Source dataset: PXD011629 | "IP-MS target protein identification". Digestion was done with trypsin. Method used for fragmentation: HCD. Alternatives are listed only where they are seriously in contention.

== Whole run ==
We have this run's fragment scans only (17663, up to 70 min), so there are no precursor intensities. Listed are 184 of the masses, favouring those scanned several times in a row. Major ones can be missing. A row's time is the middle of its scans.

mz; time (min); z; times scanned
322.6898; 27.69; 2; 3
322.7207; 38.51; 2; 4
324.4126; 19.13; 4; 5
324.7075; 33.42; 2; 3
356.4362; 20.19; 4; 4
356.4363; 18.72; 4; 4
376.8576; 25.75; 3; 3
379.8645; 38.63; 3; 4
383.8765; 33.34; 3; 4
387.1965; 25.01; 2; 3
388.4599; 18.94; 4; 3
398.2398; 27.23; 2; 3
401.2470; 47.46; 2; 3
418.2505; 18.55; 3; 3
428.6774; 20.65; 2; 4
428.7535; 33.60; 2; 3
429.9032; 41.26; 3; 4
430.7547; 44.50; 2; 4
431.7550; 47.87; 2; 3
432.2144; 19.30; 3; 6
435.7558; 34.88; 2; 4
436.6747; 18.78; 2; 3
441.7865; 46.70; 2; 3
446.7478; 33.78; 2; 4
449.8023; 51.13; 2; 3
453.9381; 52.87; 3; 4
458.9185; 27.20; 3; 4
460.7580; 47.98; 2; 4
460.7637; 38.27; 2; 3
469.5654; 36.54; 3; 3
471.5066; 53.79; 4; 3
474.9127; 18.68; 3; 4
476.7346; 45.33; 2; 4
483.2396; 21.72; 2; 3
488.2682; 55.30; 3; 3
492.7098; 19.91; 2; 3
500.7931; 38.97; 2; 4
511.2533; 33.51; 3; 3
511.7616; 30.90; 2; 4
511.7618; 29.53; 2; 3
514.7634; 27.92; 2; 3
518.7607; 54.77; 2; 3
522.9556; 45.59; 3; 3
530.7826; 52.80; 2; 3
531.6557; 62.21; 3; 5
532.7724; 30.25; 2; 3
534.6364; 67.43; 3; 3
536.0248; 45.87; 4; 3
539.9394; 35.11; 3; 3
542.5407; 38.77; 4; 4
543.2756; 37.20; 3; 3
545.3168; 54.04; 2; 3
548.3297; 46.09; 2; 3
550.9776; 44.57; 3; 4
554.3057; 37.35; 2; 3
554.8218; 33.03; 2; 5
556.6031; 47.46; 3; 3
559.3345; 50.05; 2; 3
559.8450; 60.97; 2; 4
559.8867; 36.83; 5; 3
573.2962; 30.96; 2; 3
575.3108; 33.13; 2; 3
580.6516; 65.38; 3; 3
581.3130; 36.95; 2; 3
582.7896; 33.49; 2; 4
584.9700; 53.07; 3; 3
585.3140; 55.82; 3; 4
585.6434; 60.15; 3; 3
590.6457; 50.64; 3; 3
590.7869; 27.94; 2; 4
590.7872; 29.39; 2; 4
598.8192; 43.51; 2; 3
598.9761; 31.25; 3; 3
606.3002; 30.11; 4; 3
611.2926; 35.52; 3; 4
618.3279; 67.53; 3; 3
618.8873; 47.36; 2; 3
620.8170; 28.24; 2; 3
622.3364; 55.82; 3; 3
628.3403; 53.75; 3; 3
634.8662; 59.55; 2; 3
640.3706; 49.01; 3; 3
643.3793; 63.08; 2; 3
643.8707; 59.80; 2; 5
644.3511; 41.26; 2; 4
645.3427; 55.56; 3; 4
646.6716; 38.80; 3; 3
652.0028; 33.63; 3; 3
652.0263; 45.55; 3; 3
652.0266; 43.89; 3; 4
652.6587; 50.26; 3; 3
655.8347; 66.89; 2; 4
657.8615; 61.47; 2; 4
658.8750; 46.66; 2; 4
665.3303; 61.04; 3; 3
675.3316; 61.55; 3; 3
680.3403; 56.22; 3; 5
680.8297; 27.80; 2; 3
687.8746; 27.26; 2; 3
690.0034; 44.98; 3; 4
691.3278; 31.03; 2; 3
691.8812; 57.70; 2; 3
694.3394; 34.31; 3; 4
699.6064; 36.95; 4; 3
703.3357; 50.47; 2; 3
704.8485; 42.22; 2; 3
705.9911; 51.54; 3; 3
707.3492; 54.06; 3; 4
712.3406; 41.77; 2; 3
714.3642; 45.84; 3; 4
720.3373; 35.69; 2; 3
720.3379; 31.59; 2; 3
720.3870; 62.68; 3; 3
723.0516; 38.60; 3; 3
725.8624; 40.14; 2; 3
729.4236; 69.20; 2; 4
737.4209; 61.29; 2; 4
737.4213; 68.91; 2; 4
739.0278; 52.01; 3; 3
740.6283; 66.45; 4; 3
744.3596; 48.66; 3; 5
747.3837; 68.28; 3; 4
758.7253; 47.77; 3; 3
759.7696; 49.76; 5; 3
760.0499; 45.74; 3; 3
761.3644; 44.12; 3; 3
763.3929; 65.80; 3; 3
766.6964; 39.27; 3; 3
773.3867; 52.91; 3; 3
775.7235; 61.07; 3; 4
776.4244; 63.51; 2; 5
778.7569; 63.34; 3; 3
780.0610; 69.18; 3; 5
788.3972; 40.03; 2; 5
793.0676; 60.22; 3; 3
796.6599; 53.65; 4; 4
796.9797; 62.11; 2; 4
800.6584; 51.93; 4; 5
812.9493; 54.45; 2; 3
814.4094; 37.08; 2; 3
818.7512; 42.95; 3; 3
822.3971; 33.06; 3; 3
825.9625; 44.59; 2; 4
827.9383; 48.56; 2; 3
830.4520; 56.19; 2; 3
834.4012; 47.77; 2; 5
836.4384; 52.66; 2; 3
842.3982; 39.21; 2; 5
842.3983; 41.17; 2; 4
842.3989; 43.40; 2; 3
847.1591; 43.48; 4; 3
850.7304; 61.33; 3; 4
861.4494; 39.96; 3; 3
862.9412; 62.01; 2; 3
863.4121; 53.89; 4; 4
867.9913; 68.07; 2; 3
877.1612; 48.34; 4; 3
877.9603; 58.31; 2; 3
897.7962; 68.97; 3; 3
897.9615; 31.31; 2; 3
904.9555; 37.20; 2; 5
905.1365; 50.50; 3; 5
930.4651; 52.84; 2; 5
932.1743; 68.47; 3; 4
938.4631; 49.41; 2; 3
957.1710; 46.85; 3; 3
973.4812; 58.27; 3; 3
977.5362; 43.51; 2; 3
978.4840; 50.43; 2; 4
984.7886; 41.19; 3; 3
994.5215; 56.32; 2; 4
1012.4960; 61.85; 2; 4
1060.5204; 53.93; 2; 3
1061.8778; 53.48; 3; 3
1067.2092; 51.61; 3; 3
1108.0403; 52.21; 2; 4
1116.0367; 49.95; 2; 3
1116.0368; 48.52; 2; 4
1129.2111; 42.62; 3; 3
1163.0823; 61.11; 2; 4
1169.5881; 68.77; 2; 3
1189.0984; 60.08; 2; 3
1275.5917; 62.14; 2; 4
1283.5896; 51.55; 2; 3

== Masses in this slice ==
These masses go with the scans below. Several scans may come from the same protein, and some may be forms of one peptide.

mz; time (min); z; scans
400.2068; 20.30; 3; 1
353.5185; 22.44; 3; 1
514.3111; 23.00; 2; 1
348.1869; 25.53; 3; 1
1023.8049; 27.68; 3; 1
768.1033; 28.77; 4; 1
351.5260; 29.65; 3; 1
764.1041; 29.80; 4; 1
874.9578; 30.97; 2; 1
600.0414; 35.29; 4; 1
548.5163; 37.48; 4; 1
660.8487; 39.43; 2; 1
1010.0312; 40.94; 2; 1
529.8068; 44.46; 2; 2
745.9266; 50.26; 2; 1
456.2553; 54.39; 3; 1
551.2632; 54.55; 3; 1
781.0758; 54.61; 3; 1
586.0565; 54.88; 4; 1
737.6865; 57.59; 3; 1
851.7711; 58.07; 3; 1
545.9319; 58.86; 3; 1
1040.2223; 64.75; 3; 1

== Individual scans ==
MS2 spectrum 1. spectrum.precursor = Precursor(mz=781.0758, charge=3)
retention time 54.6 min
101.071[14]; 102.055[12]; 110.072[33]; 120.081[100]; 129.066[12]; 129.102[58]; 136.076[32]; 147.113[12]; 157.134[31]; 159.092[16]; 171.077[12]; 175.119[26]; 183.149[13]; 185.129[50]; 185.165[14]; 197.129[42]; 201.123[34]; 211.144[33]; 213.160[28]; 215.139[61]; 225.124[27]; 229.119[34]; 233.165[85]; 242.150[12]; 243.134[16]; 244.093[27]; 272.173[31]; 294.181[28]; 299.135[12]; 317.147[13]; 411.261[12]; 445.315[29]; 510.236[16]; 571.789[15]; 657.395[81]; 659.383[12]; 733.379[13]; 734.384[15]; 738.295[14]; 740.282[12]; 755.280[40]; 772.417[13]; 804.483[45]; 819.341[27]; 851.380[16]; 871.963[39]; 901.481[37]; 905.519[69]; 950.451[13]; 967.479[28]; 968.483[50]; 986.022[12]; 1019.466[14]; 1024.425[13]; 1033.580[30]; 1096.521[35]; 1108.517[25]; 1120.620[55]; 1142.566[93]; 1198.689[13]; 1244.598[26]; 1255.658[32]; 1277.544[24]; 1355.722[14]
Possible identities:
1) NDWHGGAIVSALSQTGSLFKPR, probability 90%
Source protein: Small ribosomal subunit protein mS29 (DAP3, P51398, Homo sapiens)
Peak annotations: 175.119: y1 | 272.173: y2 | 804.483: y7 | 905.519: y8 | 1033.580: y9 | 1120.620: y10 | 738.295: b7 | 851.380: b8 | 950.451: b9 | 1108.517: b11 | 1019.466: b10-H2O | 510.236: b10-H2O(2+) | 242.150: internal-GAI | 299.135: internal-SQT-H2O | 317.147: internal-SQT | 101.071: Imm-Q | 110.072: Imm-H | 120.081: Imm-F | 159.092: Imm-W

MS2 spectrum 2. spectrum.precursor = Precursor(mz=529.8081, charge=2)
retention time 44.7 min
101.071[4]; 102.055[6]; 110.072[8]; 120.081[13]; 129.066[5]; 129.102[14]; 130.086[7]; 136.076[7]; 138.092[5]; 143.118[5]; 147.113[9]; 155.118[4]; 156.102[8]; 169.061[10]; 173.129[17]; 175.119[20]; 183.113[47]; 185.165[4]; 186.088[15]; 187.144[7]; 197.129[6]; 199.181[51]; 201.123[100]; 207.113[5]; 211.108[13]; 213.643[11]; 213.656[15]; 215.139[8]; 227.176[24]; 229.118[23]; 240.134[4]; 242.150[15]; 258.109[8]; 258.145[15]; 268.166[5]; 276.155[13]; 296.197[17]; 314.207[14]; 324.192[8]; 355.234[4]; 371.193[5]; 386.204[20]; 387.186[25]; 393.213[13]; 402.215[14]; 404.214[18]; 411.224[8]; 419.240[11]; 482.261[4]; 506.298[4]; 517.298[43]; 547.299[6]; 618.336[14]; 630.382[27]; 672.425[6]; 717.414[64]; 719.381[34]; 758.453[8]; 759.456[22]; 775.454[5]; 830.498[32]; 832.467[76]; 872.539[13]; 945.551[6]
Possible identities:
1) EVLSLLQEK, probability 99%
Source protein: Monofunctional C1-tetrahydrofolate synthase, mitochondrial (MTHFD1L, Q6UB35, Homo sapiens)
Peak annotations: 147.113: y1 | 276.155: y2 | 404.214: y3 | 517.298: y4 | 630.382: y5 | 717.414: y6 | 830.498: y7 | 229.118: b2 | 129.102: y1-H2O | 130.086: y1-NH3 | 258.145: y2-H2O | 386.204: y3-H2O | 387.186: y3-NH3 | 211.108: b2-H2O | 324.192: b3-H2O | 411.224: b4-H2O | 102.055: a1 | 201.123: a2 | 314.207: a3 | 199.181: internal-LL-CO | 227.176: internal-LL | 242.150: internal-LQ | 258.109: internal-QE | 355.234: internal-LLQ | 371.193: internal-LQE | 101.071: Imm-Q

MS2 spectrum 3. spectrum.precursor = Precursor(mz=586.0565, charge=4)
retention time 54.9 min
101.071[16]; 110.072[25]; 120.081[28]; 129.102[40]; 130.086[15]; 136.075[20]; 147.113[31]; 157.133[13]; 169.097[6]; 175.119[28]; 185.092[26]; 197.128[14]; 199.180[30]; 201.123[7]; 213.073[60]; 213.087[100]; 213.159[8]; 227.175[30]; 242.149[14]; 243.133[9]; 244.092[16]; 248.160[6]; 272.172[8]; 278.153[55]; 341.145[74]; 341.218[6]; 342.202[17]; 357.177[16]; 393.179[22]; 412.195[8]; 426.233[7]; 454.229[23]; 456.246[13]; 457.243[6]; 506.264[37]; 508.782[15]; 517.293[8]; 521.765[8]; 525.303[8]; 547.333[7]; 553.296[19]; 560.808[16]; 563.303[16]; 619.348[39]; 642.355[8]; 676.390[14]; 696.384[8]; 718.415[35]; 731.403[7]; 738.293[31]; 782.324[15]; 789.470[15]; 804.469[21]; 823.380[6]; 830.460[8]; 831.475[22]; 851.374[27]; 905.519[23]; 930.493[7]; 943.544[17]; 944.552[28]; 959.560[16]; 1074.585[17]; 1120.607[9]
Same neutral mass as scan 1, in a different charge state and at about the same time. The peaks in common include scan 1's b7, b8, y1, y2, y7, y8 and y10.
Possible identities:
1) NDWHGGAIVSALSQTGSLFKPR, probability 90%
Source protein: Small ribosomal subunit protein mS29 (DAP3, P51398, Homo sapiens)
Peak annotations: 175.119: y1 | 272.172: y2 | 547.333: y4 | 804.469: y7 | 905.519: y8 | 517.293: y9(2+) | 1120.607: y10 | 560.808: y10(2+) | 696.384: y13(2+) | 738.293: b7 | 851.374: b8 | 508.782: y9-NH3(2+) | 823.380: a8 | 101.071: Imm-Q | 110.072: Imm-H | 120.081: Imm-F

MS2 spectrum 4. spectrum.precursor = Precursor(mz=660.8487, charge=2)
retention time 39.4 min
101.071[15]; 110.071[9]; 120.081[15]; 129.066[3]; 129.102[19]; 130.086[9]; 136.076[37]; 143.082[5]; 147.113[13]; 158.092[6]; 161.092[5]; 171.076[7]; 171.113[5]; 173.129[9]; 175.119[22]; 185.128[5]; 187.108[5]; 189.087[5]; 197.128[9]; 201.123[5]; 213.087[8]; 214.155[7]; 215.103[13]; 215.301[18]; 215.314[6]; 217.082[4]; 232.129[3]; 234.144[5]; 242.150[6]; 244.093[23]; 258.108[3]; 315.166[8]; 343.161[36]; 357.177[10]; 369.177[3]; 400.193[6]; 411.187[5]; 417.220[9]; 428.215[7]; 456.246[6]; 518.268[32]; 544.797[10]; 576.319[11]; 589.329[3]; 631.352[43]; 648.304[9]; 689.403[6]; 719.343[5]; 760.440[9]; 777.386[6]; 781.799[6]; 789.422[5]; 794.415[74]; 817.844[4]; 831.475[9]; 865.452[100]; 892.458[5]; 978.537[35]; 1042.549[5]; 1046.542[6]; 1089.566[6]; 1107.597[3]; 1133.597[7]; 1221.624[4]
Possible identities:
1) DQVLAFTDGKAR, probability 90%
Source protein: UDP-Glycosyltransferase superfamily protein (LOC103638977, A0A804R7Y4, Zea mays)
Peak annotations: 175.119: y1 | 794.415: y7 | 865.452: y8 | 978.537: y9 | 244.093: b2 | 343.161: b3 | 456.246: b4 | 158.092: y1-NH3 | 777.386: y7-NH3 | 315.166: a3 | 185.128: internal-LA | 217.082: internal-TD | 101.071: Imm-Q | 120.081: Imm-F
Apparently also in the isolation window: STSGGTAALGC[Carbamidomethyl]LVK [z=2] - 147.113: y1 | 189.087: b2 | 576.319: y5 | 689.403: y6 | 760.440: y7 | 831.475: y8 | 1133.597: y12

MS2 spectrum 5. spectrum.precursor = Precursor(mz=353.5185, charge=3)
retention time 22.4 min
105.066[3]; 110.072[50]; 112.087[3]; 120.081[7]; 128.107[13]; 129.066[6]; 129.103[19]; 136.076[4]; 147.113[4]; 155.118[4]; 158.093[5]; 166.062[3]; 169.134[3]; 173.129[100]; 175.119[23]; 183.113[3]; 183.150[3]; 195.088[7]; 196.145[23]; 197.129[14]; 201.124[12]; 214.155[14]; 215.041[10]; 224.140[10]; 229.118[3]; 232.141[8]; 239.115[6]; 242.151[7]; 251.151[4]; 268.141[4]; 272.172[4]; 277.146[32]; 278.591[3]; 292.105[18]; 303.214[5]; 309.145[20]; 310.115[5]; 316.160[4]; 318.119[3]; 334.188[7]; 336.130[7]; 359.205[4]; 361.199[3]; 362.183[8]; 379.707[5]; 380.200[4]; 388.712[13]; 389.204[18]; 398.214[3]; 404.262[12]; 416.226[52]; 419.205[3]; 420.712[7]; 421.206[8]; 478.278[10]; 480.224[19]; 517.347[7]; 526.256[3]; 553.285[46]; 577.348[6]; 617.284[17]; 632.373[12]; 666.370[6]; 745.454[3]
Possible identities:
1) SIQIHGTM[Oxidation]R, probability 99%
Source protein: Extended synaptotagmin-2 (ESYT2, A0FGR8, Homo sapiens)
Peak annotations: 175.119: y1 | 480.224: y4 | 617.284: y5 | 309.145: y5(2+) | 201.124: b2 | 158.093: y1-NH3 | 359.205: y3-CH4SO | 416.226: y4-CH4SO | 553.285: y5-CH4SO | 277.146: y5-CH4SO(2+) | 666.370: y6-CH4SO | 420.712: y7-H2O(2+) | 421.206: y7-NH3(2+) | 183.113: b2-H2O | 173.129: a2 | 110.072: Imm-H | 112.087: Imm-R-NH3
Apparently also in the isolation window: KADIDLTKR [z=3] - 303.214: y2 | 404.262: y3 | 517.347: y4 | 632.373: y5 | 745.454: y6

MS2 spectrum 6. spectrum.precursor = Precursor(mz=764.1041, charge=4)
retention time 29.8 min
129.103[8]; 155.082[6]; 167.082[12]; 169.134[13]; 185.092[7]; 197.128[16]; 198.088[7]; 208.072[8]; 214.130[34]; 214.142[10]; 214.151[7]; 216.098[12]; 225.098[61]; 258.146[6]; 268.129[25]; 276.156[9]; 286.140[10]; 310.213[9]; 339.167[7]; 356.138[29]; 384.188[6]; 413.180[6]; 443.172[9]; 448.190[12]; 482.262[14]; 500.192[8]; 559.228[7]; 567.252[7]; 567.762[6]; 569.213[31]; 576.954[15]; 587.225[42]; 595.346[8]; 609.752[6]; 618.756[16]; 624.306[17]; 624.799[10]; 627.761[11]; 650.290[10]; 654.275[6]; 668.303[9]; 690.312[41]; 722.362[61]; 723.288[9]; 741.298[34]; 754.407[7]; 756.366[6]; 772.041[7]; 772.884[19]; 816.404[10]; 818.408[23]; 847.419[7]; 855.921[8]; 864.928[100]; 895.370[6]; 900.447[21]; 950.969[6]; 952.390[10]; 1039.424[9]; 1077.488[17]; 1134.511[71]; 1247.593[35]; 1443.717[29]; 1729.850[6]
Possible identities:
1) SHMSGSPGPGGSNTAPSTPVIGGSDKPGMEEK, probability 99%
Source protein: Extended synaptotagmin-2 (ESYT2, A0FGR8, Homo sapiens)
Peak annotations: 276.156: y2 | 690.312: y6 | 818.408: y7 | 1077.488: y10 | 1134.511: y11 | 567.762: y11(2+) | 1247.593: y12 | 624.306: y12(2+) | 1443.717: y14 | 722.362: y14(2+) | 772.884: y15(2+) | 816.404: y16(2+) | 864.928: y17(2+) | 576.954: y17(3+) | 900.447: y18(2+) | 950.969: y19(2+) | 225.098: b2 | 356.138: b3 | 443.172: b4 | 500.192: b5 | 587.225: b6 | 741.298: b8 | 895.370: b10 | 448.190: b10(2+) | 952.390: b11 | 1039.424: b12 | 627.761: b14(2+) | 129.103: y1-H2O | 258.146: y2-H2O | 855.921: y17-H2O(2+) | 569.213: b6-H2O | 723.288: b8-H2O | 618.756: b14-H2O(2+) | 654.275: b15-H2O(2+) | 559.228: a6 | 155.082: internal-PG | 167.082: internal-SP-H2O | 169.134: internal-PV-CO | 185.092: internal-SP | 197.128: internal-PV | 198.088: internal-NT-H2O | 216.098: internal-NT | 268.129: internal-PST-H2O | 286.140: internal-PST | 310.213: internal-PVI | 339.167: internal-SPGP | 384.188: internal-NTAP | 413.180: internal-PGGSN | 482.262: internal-PSTPV | 595.346: internal-PSTPVI

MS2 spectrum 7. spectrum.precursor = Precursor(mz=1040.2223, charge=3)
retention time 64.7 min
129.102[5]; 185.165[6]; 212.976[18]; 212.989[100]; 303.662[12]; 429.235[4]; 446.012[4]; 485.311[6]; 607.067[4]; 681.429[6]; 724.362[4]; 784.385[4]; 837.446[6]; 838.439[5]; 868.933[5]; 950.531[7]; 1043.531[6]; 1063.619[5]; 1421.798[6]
Possible identities:
1) VLTDIKADKDQANDGLSSALLILYLDSAR, probability 60%
Source protein: Extended synaptotagmin-2 (ESYT2, A0FGR8, Homo sapiens), if the peptide is right
Peak annotations: 724.362: y6 | 837.446: y7 | 950.531: y8 | 1063.619: y9 | 1421.798: y13 | 429.235: b4 | 784.385: b15-NH3(2+) | 185.165: a2

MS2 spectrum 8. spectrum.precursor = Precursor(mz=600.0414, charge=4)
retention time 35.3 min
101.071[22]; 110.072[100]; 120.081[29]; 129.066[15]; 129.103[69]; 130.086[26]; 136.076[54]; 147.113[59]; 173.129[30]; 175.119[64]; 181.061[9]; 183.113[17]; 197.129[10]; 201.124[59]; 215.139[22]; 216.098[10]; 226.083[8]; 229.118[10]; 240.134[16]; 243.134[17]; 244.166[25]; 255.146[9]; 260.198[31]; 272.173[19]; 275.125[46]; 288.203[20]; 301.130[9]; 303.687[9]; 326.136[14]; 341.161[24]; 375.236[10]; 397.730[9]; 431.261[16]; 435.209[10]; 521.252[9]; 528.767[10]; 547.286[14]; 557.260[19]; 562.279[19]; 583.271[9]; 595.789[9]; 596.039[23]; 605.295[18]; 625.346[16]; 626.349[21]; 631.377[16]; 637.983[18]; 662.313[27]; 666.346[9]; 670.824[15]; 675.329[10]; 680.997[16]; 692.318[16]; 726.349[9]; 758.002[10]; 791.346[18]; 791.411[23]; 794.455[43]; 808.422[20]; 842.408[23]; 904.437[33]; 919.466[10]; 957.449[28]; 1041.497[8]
Possible identities:
1) QDLEVEVRDEQHQC[Carbamidomethyl]SLGNLK, probability 99%
Source protein: Extended synaptotagmin-2 (ESYT2, A0FGR8, Homo sapiens)
Peak annotations: 147.113: y1 | 260.198: y2 | 431.261: y4 | 631.377: y6 | 791.411: y7 | 919.466: y8 | 528.767: y9(2+) | 842.408: y14(2+) | 637.983: y16(3+) | 680.997: y17(3+) | 129.103: y1-H2O | 130.086: y1-NH3 | 226.083: b2-H2O | 662.313: b11-H2O(2+) | 101.071: a1 | 216.098: a2 | 595.789: p-NH3(4+) | 110.072: Imm-H | 596.039: p-NH3(4+) M+1

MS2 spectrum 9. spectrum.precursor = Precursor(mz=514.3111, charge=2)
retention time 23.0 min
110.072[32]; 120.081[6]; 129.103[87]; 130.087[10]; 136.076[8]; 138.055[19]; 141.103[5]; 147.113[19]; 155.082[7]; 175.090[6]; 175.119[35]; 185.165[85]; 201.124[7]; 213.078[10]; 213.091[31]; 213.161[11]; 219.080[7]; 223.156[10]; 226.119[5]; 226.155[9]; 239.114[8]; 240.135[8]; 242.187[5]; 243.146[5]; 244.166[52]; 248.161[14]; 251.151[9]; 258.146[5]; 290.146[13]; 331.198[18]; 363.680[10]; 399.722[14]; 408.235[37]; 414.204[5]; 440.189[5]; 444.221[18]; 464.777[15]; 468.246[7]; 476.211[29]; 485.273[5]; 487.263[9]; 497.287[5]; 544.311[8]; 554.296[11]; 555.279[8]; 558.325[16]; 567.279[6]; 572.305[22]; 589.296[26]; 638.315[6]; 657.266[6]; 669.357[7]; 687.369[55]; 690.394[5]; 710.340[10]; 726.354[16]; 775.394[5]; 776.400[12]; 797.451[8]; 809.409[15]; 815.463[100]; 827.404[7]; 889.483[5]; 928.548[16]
Possible identities:
1) VIKENLSPK, probability 99%
Source protein: Extended synaptotagmin-2 (ESYT2, A0FGR8, Homo sapiens)
Peak annotations: 147.113: y1 | 244.166: y2 | 331.198: y3 | 558.325: y5 | 687.369: y6 | 815.463: y7 | 408.235: y7(2+) | 928.548: y8 | 464.777: y8(2+) | 213.161: b2 | 129.103: y1-H2O | 130.087: y1-NH3 | 226.155: y2-H2O | 669.357: y6-H2O | 797.451: y7-H2O | 399.722: y7-NH3(2+) | 185.165: a2 | 201.124: internal-LS | 240.135: internal-KE-H2O | 242.187: internal-IK | 258.146: internal-KE | 485.273: internal-IKEN

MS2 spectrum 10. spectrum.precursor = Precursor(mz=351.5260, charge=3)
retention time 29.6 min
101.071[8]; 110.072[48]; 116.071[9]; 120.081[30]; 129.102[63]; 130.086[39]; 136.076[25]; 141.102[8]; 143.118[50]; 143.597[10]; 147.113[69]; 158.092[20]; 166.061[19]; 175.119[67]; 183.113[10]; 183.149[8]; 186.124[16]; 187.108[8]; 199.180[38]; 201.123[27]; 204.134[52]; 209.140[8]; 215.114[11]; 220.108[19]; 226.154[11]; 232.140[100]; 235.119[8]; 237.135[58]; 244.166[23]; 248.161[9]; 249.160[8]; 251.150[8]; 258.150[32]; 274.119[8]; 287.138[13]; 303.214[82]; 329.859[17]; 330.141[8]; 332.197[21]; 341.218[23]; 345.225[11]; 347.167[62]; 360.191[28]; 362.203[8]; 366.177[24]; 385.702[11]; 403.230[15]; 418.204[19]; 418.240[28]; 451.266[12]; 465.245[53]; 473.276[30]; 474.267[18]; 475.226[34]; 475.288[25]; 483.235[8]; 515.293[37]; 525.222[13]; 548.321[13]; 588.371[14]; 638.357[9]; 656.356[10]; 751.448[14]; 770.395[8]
Possible identities:
1) M[Oxidation]YLLPDKR isolated at M+1, probability 98%
Source protein: Extended synaptotagmin-2 (ESYT2, A0FGR8, Homo sapiens)
Peak annotations: 175.119: y1 | 303.214: y2 | 418.240: y3 | 515.293: y4 | 258.150: y4(2+) | 158.092: y1-NH3 | 143.597: y2-NH3(2+) | 360.191: b3-CH4SO | 473.276: b4-CH4SO | 329.859: p-CH4SO(3+) | 136.076: Imm-Y

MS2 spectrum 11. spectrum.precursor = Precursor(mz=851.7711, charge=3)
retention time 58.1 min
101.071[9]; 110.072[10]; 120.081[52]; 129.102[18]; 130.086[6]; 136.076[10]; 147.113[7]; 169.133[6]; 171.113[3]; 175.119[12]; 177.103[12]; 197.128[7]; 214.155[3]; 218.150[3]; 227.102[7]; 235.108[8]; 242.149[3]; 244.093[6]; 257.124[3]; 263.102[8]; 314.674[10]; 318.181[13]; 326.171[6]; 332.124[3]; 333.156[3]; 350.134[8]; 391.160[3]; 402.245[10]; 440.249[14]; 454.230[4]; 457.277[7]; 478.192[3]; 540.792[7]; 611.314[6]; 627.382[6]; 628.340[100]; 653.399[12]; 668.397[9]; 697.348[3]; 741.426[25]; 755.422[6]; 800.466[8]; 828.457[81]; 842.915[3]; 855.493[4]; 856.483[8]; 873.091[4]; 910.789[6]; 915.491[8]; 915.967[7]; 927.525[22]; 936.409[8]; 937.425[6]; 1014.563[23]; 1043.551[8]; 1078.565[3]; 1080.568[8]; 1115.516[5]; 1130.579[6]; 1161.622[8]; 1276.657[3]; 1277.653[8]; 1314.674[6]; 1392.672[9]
Possible identities:
1) KTLNPVFDQSFDFSVSLPEVQR, probability 99%
Source protein: Extended synaptotagmin-2 (ESYT2, A0FGR8, Homo sapiens)
Peak annotations: 175.119: y1 | 402.245: y3 | 628.340: y5 | 314.674: y5(2+) | 741.426: y6 | 828.457: y7 | 927.525: y8 | 1014.563: y9 | 1161.622: y10 | 1276.657: y11 | 457.277: b4 | 653.399: b6 | 800.466: b7 | 915.491: b8 | 1043.551: b9 | 1130.579: b10 | 1277.653: b11 | 1392.672: b12 | 611.314: y5-NH3 | 440.249: b4-NH3 | 169.133: internal-PV-CO | 197.128: internal-PV | 227.102: internal-PE | 235.108: internal-SF | 244.093: internal-DQ | 263.102: internal-FD | 326.171: internal-PEV | 332.124: internal-SFD-H2O | 350.134: internal-SFD | 391.160: internal-FDQ | 454.230: internal-PEVQ | 478.192: internal-FDQS | 101.071: Imm-Q | 120.081: Imm-F

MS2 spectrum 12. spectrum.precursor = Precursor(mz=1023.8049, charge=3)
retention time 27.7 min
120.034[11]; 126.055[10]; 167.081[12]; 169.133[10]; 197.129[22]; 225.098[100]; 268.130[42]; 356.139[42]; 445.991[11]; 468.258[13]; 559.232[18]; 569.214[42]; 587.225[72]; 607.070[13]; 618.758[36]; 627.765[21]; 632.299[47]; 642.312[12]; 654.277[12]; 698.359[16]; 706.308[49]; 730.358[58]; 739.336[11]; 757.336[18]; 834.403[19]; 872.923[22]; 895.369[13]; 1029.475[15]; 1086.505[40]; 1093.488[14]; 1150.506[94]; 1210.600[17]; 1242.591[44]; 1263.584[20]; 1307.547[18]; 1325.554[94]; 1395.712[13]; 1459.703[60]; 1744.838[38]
Against scan 6, the neutral mass is about 16.01 Da heavier. Shared peaks include scan 6's b2, b3, b6, b10 and b14(2+). Shifted by that mass: that scan's y6 to 706.308, y7 to 834.403, y10 to 1093.488, y11 to 1150.506, y12 to 1263.584.
Possible identities:
1) SHMSGSPGPGGSNTAPSTPVIGGSDKPGM[Oxidation]EEK, probability 90%
Source protein: Extended synaptotagmin-2 (ESYT2, A0FGR8, Homo sapiens)
Peak annotations: 706.308: y6 | 834.403: y7 | 1093.488: y10 | 1150.506: y11 | 1263.584: y12 | 632.299: y12(2+) | 1459.703: y14 | 730.358: y14(2+) | 1744.838: y17 | 872.923: y17(2+) | 225.098: b2 | 356.139: b3 | 587.225: b6 | 895.369: b10 | 627.765: b14(2+) | 1325.554: b15 | 642.312: y6-CH4SO | 1086.505: y11-CH4SO | 1395.712: y14-CH4SO | 698.359: y14-CH4SO(2+) | 569.214: b6-H2O | 618.758: b14-H2O(2+) | 1307.547: b15-H2O | 654.277: b15-H2O(2+) | 559.232: a6 | 169.133: internal-PV-CO | 197.129: internal-PV

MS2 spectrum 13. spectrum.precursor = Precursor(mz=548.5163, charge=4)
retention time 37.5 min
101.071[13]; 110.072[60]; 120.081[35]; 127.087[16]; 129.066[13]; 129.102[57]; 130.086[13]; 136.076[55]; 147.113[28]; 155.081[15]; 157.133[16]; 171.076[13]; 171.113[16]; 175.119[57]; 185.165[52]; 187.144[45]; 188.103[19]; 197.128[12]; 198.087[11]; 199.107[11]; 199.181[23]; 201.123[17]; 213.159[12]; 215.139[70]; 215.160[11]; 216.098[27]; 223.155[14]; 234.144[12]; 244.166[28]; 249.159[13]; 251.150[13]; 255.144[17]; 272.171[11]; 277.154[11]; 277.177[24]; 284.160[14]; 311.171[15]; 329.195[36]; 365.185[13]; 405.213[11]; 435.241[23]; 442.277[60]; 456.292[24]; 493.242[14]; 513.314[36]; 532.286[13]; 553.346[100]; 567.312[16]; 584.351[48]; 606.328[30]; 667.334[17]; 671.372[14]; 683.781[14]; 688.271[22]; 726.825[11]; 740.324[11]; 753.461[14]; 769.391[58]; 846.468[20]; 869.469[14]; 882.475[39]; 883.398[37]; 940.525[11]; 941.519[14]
Possible identities:
1) GQHSYDLGPC[Carbamidomethyl]HNLQAALGPR, probability 99%
Source protein: Probable palmitoyltransferase ZDHHC24 (ZDHHC24, Q6UX98, Homo sapiens)
Peak annotations: 175.119: y1 | 272.171: y2 | 329.195: y3 | 442.277: y4 | 513.314: y5 | 584.351: y6 | 688.271: b6 | 683.781: b12(2+) | 740.324: b13(2+) | 255.144: y2-NH3 | 101.071: Imm-Q | 110.072: Imm-H | 136.076: Imm-Y

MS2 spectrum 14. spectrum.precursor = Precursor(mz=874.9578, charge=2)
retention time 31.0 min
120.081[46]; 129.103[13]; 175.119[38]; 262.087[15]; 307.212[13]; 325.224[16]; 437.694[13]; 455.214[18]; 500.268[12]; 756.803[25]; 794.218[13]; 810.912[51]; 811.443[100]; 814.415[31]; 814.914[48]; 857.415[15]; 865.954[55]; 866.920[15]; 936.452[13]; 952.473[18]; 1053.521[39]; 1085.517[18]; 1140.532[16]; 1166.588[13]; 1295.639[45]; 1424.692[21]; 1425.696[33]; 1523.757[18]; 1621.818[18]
Possible identities:
1) KPVEELTEEEKYVR, probability 99%
Source protein: Small ribosomal subunit protein uS7m (MRPS7, Q9Y2R9, Homo sapiens)
Peak annotations: 175.119: y1 | 952.473: y7 | 1053.521: y8 | 1295.639: y10 | 1424.692: y11 | 1523.757: y12 | 810.912: y13(2+) | 325.224: b3 | 307.212: b3-H2O | 865.954: p-H2O(2+) | 455.214: internal-PVEE | 1425.696: y11 M+1

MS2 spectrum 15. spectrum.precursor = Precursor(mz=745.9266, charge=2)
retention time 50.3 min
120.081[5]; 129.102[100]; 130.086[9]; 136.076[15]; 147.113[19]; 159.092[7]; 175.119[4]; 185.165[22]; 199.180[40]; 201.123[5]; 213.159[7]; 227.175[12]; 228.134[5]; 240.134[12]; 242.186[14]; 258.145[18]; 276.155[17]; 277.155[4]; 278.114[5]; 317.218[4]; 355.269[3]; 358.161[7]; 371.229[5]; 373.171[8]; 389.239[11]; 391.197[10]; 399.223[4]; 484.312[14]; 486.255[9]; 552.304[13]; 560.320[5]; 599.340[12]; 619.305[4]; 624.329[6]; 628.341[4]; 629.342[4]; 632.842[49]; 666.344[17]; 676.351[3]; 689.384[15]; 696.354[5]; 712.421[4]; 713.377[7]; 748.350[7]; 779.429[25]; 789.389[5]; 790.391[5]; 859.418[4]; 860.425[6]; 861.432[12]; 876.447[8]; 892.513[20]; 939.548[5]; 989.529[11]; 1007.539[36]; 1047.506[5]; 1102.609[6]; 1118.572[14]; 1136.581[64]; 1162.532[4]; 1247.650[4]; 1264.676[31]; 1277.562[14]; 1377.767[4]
Possible identities:
1) ILKEDILNYLEK, probability 99%
Source protein: Lipoamide acyltransferase component of branched-chain alpha-keto acid dehydrogenase complex, mitochondrial (DBT, P11182, Homo sapiens)
Peak annotations: 147.113: y1 | 276.155: y2 | 389.239: y3 | 552.304: y4 | 666.344: y5 | 779.429: y6 | 892.513: y7 | 1007.539: y8 | 1136.581: y9 | 1264.676: y10 | 632.842: y10(2+) | 1377.767: y11 | 689.384: y11(2+) | 227.175: b2 | 355.269: b3 | 484.312: b4 | 599.340: b5 | 712.421: b6 | 939.548: b8 | 1102.609: b9 | 129.102: y1-H2O | 130.086: y1-NH3 | 258.145: y2-H2O | 371.229: y3-H2O | 989.529: y8-H2O | 1118.572: y9-H2O | 1247.650: y10-NH3 | 624.329: y10-NH3(2+) | 199.180: a2 | 228.134: internal-LN | 242.186: internal-LK | 277.155: internal-YL | 278.114: internal-NY | 358.161: internal-EDI | 373.171: internal-KED | 391.197: internal-LNY | 486.255: internal-LKED | 136.076: Imm-Y
Apparently also in the isolation window: IVDDWANDGWGLK [z=2] - 213.159: b2 | 317.218: y3 | 560.320: y5 | 789.389: y7 | 860.425: y8

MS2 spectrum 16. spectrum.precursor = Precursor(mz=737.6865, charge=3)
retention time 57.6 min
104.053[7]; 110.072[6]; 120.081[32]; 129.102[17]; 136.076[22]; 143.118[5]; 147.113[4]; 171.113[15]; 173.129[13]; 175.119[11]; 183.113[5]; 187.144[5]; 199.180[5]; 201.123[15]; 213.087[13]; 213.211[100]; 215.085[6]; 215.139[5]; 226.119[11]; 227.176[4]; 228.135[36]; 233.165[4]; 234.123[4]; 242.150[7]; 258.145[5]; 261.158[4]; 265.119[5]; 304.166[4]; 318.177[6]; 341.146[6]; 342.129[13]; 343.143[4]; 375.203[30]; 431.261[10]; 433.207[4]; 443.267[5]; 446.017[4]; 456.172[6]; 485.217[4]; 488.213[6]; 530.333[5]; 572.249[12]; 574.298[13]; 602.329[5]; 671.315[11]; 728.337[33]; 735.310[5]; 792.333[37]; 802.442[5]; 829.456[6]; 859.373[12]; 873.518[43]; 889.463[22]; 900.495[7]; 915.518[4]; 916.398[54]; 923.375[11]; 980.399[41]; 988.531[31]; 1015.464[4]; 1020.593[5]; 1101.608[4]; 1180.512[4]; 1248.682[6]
Possible identities:
1) VAAQGFVVGAMTVGMGYSM[Oxidation]YR, probability 99%
Source protein: HIG1 domain family member 1A, mitochondrial (HIGD1A, Q9Y241, Homo sapiens)
Peak annotations: 175.119: y1 | 485.217: y3 | 572.249: y4 | 735.310: y5 | 792.333: y6 | 923.375: y7 | 980.399: y8 | 1180.512: y10 | 171.113: b2 | 242.150: b3 | 574.298: b6 | 829.456: b9 | 900.495: b10 | 671.315: y5-CH4SO | 728.337: y6-CH4SO | 859.373: y7-CH4SO | 916.398: y8-CH4SO | 1015.464: y9-CH4SO | 143.118: a2 | 228.135: internal-VGA | 258.145: internal-TVG | 304.166: internal-GFV | 104.053: Imm-M | 120.081: Imm-F | 136.076: Imm-Y
Apparently also in the isolation window: DPENFPFVVLGNK [z=2] - 147.113: y1 | 213.087: b2 | 318.177: y3 | 342.129: b3 | 431.261: y4 | 456.172: b4 | 530.333: y5 | 873.518: y8 | 1020.593: y9

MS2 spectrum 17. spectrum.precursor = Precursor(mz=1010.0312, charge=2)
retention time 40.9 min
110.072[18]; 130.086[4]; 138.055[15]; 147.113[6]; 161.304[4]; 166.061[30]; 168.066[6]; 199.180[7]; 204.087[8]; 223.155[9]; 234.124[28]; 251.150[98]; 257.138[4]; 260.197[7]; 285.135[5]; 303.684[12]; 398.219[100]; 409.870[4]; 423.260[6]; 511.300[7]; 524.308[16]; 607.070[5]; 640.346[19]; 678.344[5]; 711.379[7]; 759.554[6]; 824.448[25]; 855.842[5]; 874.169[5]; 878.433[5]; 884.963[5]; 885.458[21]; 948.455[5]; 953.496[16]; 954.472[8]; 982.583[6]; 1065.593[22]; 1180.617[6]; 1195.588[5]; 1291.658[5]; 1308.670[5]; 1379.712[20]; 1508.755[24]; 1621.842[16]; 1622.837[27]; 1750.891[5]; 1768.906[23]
Possible identities:
1) IHFIEAQDLQGKDTYLK, probability 99%
Source protein: Extended synaptotagmin-2 (ESYT2, A0FGR8, Homo sapiens)
Peak annotations: 147.113: y1 | 260.197: y2 | 423.260: y3 | 524.308: y4 | 824.448: y7 | 1065.593: y9 | 1180.617: y10 | 1308.670: y11 | 1379.712: y12 | 1508.755: y13 | 1621.842: y14 | 1768.906: y15 | 884.963: y15(2+) | 953.496: y16(2+) | 251.150: b2 | 398.219: b3 | 511.300: b4 | 640.346: b5 | 711.379: b6 | 954.472: b8 | 130.086: y1-NH3 | 1291.658: y11-NH3 | 1750.891: y15-H2O | 223.155: a2 | 257.138: internal-HF-CO | 285.135: internal-HF | 110.072: Imm-H | 1622.837: y14 M+1

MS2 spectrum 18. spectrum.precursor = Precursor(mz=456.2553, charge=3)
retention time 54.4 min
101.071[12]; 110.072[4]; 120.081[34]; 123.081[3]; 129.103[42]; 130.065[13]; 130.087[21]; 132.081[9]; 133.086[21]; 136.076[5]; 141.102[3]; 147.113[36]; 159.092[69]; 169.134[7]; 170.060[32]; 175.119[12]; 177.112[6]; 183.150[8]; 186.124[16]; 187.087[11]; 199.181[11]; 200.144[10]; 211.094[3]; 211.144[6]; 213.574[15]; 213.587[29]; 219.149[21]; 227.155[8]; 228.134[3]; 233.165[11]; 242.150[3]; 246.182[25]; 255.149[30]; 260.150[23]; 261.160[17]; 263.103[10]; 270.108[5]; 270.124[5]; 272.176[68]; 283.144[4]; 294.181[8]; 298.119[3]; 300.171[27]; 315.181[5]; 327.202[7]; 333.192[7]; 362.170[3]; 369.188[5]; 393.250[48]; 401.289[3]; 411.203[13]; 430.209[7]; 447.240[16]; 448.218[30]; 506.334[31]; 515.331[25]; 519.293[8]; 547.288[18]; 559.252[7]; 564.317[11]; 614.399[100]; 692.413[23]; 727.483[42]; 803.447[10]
Possible identities:
1) GKFDVQWIFVK, probability 99%
Source protein: YTH domain-containing family protein 1 (YTHDF1, Q9BYJ9, Homo sapiens)
Peak annotations: 147.113: y1 | 246.182: y2 | 393.250: y3 | 506.334: y4 | 692.413: y5 | 186.124: b2 | 333.192: b3 | 448.218: b4 | 547.288: b5 | 129.103: y1-H2O | 130.087: y1-NH3 | 803.447: y6-NH3 | 315.181: b3-H2O | 430.209: b4-H2O | 519.293: a5 | 362.170: internal-FDV | 447.240: internal-WIF | 101.071: Imm-Q | 120.081: Imm-F | 159.092: Imm-W

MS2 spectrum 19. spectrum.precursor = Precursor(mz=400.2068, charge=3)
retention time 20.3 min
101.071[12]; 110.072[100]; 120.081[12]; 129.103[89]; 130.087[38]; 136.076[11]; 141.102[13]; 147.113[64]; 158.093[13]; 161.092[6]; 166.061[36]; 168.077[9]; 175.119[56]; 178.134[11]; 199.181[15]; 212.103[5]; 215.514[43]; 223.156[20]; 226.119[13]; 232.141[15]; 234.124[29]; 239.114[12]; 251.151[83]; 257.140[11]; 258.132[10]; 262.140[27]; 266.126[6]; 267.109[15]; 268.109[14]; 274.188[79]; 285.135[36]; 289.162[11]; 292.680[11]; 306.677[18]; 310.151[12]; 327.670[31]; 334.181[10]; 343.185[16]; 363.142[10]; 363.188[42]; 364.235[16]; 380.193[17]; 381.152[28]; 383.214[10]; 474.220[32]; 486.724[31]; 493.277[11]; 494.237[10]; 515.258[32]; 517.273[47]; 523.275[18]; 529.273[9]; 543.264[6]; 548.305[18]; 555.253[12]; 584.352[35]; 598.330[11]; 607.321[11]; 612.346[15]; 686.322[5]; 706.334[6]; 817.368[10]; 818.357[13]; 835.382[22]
Possible identities:
1) ILHENTQTDK, probability 99%
Source protein: Monofunctional C1-tetrahydrofolate synthase, mitochondrial (MTHFD1L, Q6UB35, Homo sapiens)
Peak annotations: 147.113: y1 | 262.140: y2 | 363.188: y3 | 706.334: y6 | 835.382: y7 | 486.724: y8(2+) | 543.264: y9(2+) | 364.235: b3 | 493.277: b4 | 607.321: b5 | 129.103: y1-H2O | 130.087: y1-NH3 | 474.220: y4-NH3 | 817.368: y7-H2O | 818.357: y7-NH3 | 199.181: a2 | 363.142: internal-HEN-H2O | 380.193: internal-LHE | 381.152: internal-HEN | 494.237: internal-LHEN | 101.071: Imm-Q | 110.072: Imm-H

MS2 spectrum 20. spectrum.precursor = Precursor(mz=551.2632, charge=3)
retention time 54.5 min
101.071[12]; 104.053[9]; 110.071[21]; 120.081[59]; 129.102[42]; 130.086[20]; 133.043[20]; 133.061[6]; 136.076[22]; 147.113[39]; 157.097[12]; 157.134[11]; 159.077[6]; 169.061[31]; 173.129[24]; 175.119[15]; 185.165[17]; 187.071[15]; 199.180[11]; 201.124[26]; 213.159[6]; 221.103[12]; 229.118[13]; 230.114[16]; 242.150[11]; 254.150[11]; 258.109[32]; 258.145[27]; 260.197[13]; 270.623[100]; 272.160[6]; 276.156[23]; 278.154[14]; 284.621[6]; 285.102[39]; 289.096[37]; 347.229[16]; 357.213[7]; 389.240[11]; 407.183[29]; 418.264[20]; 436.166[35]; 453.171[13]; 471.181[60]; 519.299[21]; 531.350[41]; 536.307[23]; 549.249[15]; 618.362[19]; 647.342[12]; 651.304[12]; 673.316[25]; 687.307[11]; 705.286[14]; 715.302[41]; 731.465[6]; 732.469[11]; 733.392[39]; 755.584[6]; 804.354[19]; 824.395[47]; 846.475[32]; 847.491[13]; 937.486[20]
Possible identities:
1) HM[Oxidation]WPFIC[Carbamidomethyl]QFIEK, probability 99%
Source protein: Extended synaptotagmin-2 (ESYT2, A0FGR8, Homo sapiens)
Peak annotations: 147.113: y1 | 276.156: y2 | 389.240: y3 | 536.307: y4 | 824.395: y6 | 937.486: y7 | 285.102: b2 | 471.181: b3 | 284.621: b4(2+) | 715.302: b5 | 129.102: y1-H2O | 130.086: y1-NH3 | 258.145: y2-H2O | 647.342: y5-NH3 | 221.103: b2-CH4SO | 407.183: b3-CH4SO | 453.171: b3-H2O | 651.304: b5-CH4SO | 687.307: a5 | 436.166: internal-C[Carbamidomethyl]QF | 549.249: internal-FIC[Carbamidomethyl]Q | 101.071: Imm-Q | 104.053: Imm-M | 110.071: Imm-H | 120.081: Imm-F | 133.043: Imm-C(cam)

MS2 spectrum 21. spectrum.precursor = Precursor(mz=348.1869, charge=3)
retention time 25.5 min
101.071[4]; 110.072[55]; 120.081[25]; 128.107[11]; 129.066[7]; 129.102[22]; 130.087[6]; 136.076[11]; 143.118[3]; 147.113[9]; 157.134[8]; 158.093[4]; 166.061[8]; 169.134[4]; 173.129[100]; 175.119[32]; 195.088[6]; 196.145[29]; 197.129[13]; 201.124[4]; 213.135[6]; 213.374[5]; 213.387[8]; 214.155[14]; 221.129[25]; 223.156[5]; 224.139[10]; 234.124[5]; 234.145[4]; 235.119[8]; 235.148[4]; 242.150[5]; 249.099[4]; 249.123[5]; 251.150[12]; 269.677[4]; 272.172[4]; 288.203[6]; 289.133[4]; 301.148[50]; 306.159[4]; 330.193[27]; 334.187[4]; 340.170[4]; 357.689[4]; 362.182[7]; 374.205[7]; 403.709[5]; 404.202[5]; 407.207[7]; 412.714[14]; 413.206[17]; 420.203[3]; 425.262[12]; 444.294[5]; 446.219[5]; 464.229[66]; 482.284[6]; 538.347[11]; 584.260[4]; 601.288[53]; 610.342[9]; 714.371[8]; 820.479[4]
Compared with scan 5, the neutral mass is about 15.99 Da lighter. The peaks in common include that scan's b2 and y1. Shifted by that mass, divided by the ion's charge: that scan's y4 to 464.229, y5 to 601.288, y5(2+) to 301.148.
Possible identities:
1) SIQIHGTMR, probability 99%
Source protein: Extended synaptotagmin-2 (ESYT2, A0FGR8, Homo sapiens)
Peak annotations: 175.119: y1 | 306.159: y2 | 407.207: y3 | 464.229: y4 | 601.288: y5 | 301.148: y5(2+) | 714.371: y6 | 357.689: y6(2+) | 201.124: b2 | 158.093: y1-NH3 | 289.133: y2-NH3 | 446.219: y4-H2O | 584.260: y5-NH3 | 412.714: y7-H2O(2+) | 413.206: y7-NH3(2+) | 173.129: a2 | 195.088: internal-HG | 214.155: internal-IQ-CO | 223.156: internal-IH-CO | 242.150: internal-IQ | 251.150: internal-IH | 101.071: Imm-Q | 110.072: Imm-H

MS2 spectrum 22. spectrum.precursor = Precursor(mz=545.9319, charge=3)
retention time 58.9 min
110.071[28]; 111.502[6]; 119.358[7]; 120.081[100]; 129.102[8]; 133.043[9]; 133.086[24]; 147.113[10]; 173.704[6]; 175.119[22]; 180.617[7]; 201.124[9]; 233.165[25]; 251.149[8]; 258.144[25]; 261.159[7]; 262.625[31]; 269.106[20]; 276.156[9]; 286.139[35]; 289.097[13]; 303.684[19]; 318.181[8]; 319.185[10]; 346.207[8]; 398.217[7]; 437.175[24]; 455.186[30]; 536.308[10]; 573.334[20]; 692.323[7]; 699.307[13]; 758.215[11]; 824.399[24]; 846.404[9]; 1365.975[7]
Relative to scan 20, the neutral mass is about 15.99 Da lighter. Recurring here: scan 20's y1, y2, y4 and y6. Moved by the same mass: scan 20's b2 to 269.106, b3 to 455.186, b5 to 699.307.
Possible identities:
1) HMWPFIC[Carbamidomethyl]QFIEK, probability 99%
Source protein: Extended synaptotagmin-2 (ESYT2, A0FGR8, Homo sapiens)
Peak annotations: 147.113: y1 | 276.156: y2 | 536.308: y4 | 824.399: y6 | 269.106: b2 | 455.186: b3 | 699.307: b5 | 129.102: y1-H2O | 258.144: y2-H2O | 437.175: b3-H2O | 233.165: internal-FI-CO | 261.159: internal-FI | 289.097: internal-C[Carbamidomethyl]Q | 110.071: Imm-H | 120.081: Imm-F | 133.043: Imm-C(cam)

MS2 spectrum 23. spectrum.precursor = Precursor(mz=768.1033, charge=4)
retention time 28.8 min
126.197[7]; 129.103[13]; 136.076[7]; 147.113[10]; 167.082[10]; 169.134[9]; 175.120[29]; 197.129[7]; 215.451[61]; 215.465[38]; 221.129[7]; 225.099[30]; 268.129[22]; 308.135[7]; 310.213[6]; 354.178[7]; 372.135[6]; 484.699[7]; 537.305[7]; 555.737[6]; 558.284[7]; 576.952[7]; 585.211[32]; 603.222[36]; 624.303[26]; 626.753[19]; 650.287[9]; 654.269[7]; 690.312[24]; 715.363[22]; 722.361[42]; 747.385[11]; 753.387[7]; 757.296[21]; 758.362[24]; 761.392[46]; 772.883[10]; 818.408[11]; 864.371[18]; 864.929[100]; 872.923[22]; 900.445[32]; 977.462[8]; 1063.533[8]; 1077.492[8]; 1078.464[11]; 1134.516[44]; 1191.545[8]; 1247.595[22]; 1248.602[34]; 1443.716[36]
Against scan 6, this peptide measures about 16.00 Da heavier. Shared peaks include that scan's y12, y12(2+), y14, y14(2+), y15(2+), y17(2+), y17(3+) and y18(2+). Moved by the same mass: scan 6's b3 to 372.135, b6 to 603.222, b8 to 757.296.
Possible identities:
1) SHM[Oxidation]SGSPGPGGSNTAPSTPVIGGSDKPGMEEK, probability 90%
Source protein: Extended synaptotagmin-2 (ESYT2, A0FGR8, Homo sapiens)
Peak annotations: 147.113: y1 | 690.312: y6 | 818.408: y7 | 1077.492: y10 | 1134.516: y11 | 1247.595: y12 | 624.303: y12(2+) | 1443.716: y14 | 722.361: y14(2+) | 772.883: y15(2+) | 864.929: y17(2+) | 576.952: y17(3+) | 900.445: y18(2+) | 225.099: b2 | 372.135: b3 | 603.222: b6 | 757.296: b8 | 484.699: b11(2+) | 129.103: y1-H2O | 308.135: b3-CH4SO | 585.211: b6-H2O | 626.753: b14-H2O(2+) | 169.134: internal-PV-CO | 197.129: internal-PV | 310.213: internal-PVI | 1248.602: y12 M+1

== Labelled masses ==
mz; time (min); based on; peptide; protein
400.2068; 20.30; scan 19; ILHENTQTDK; MTHFD1L
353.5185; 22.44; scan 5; SIQIHGTM[Oxidation]R; ESYT2
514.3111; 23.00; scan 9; VIKENLSPK; ESYT2
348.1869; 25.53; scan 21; SIQIHGTMR; ESYT2
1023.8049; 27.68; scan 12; SHMSGSPGPGGSNTAPSTPVIGGSDKPGM[Oxidation]EEK; ESYT2
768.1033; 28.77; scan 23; SHM[Oxidation]SGSPGPGGSNTAPSTPVIGGSDKPGMEEK; ESYT2
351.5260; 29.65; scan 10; M[Oxidation]YLLPDKR isolated at M+1; ESYT2
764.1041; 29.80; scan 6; SHMSGSPGPGGSNTAPSTPVIGGSDKPGMEEK; ESYT2
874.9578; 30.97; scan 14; KPVEELTEEEKYVR; MRPS7
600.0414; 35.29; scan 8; QDLEVEVRDEQHQC[Carbamidomethyl]SLGNLK; ESYT2
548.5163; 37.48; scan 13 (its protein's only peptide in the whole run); GQHSYDLGPC[Carbamidomethyl]HNLQAALGPR; ZDHHC24 (rests on one peptide)
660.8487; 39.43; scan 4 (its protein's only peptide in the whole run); DQVLAFTDGKAR; UDP-Glycosyltransferase superfamily protein (A0A804R7Y4) (rests on one peptide)
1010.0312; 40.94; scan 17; IHFIEAQDLQGKDTYLK; ESYT2
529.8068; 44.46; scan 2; EVLSLLQEK; MTHFD1L
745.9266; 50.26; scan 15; ILKEDILNYLEK; DBT
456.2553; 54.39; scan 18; GKFDVQWIFVK; YTHDF1
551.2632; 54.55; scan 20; HM[Oxidation]WPFIC[Carbamidomethyl]QFIEK; ESYT2
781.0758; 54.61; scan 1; NDWHGGAIVSALSQTGSLFKPR; DAP3
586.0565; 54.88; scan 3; NDWHGGAIVSALSQTGSLFKPR; DAP3
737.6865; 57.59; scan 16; VAAQGFVVGAMTVGMGYSM[Oxidation]YR; HIGD1A
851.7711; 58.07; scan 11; KTLNPVFDQSFDFSVSLPEVQR; ESYT2
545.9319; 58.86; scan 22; HMWPFIC[Carbamidomethyl]QFIEK; ESYT2
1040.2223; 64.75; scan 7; VLTDIKADKDQANDGLSSALLILYLDSAR (uncertain); ESYT2, if the peptide is right

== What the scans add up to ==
- Scans 2 and 19: 2 peptides of Monofunctional C1-tetrahydrofolate synthase, mitochondrial (MTHFD1L, Q6UB35, Homo sapiens). These scans cover residues 84-92 and 507-516 of its 978 residues.
- Scans 5, 6, 8, 9, 10, 11, 12, 17, 20, 21, 22 and 23: 8 peptides of Extended synaptotagmin-2 (ESYT2, A0FGR8, Homo sapiens). These scans cover residues 204-215, 293-301, 389-405, 429-437, 598-617, 688-719, 827-834 and 846-867 of its 921 residues. Scan 7 may belong here too.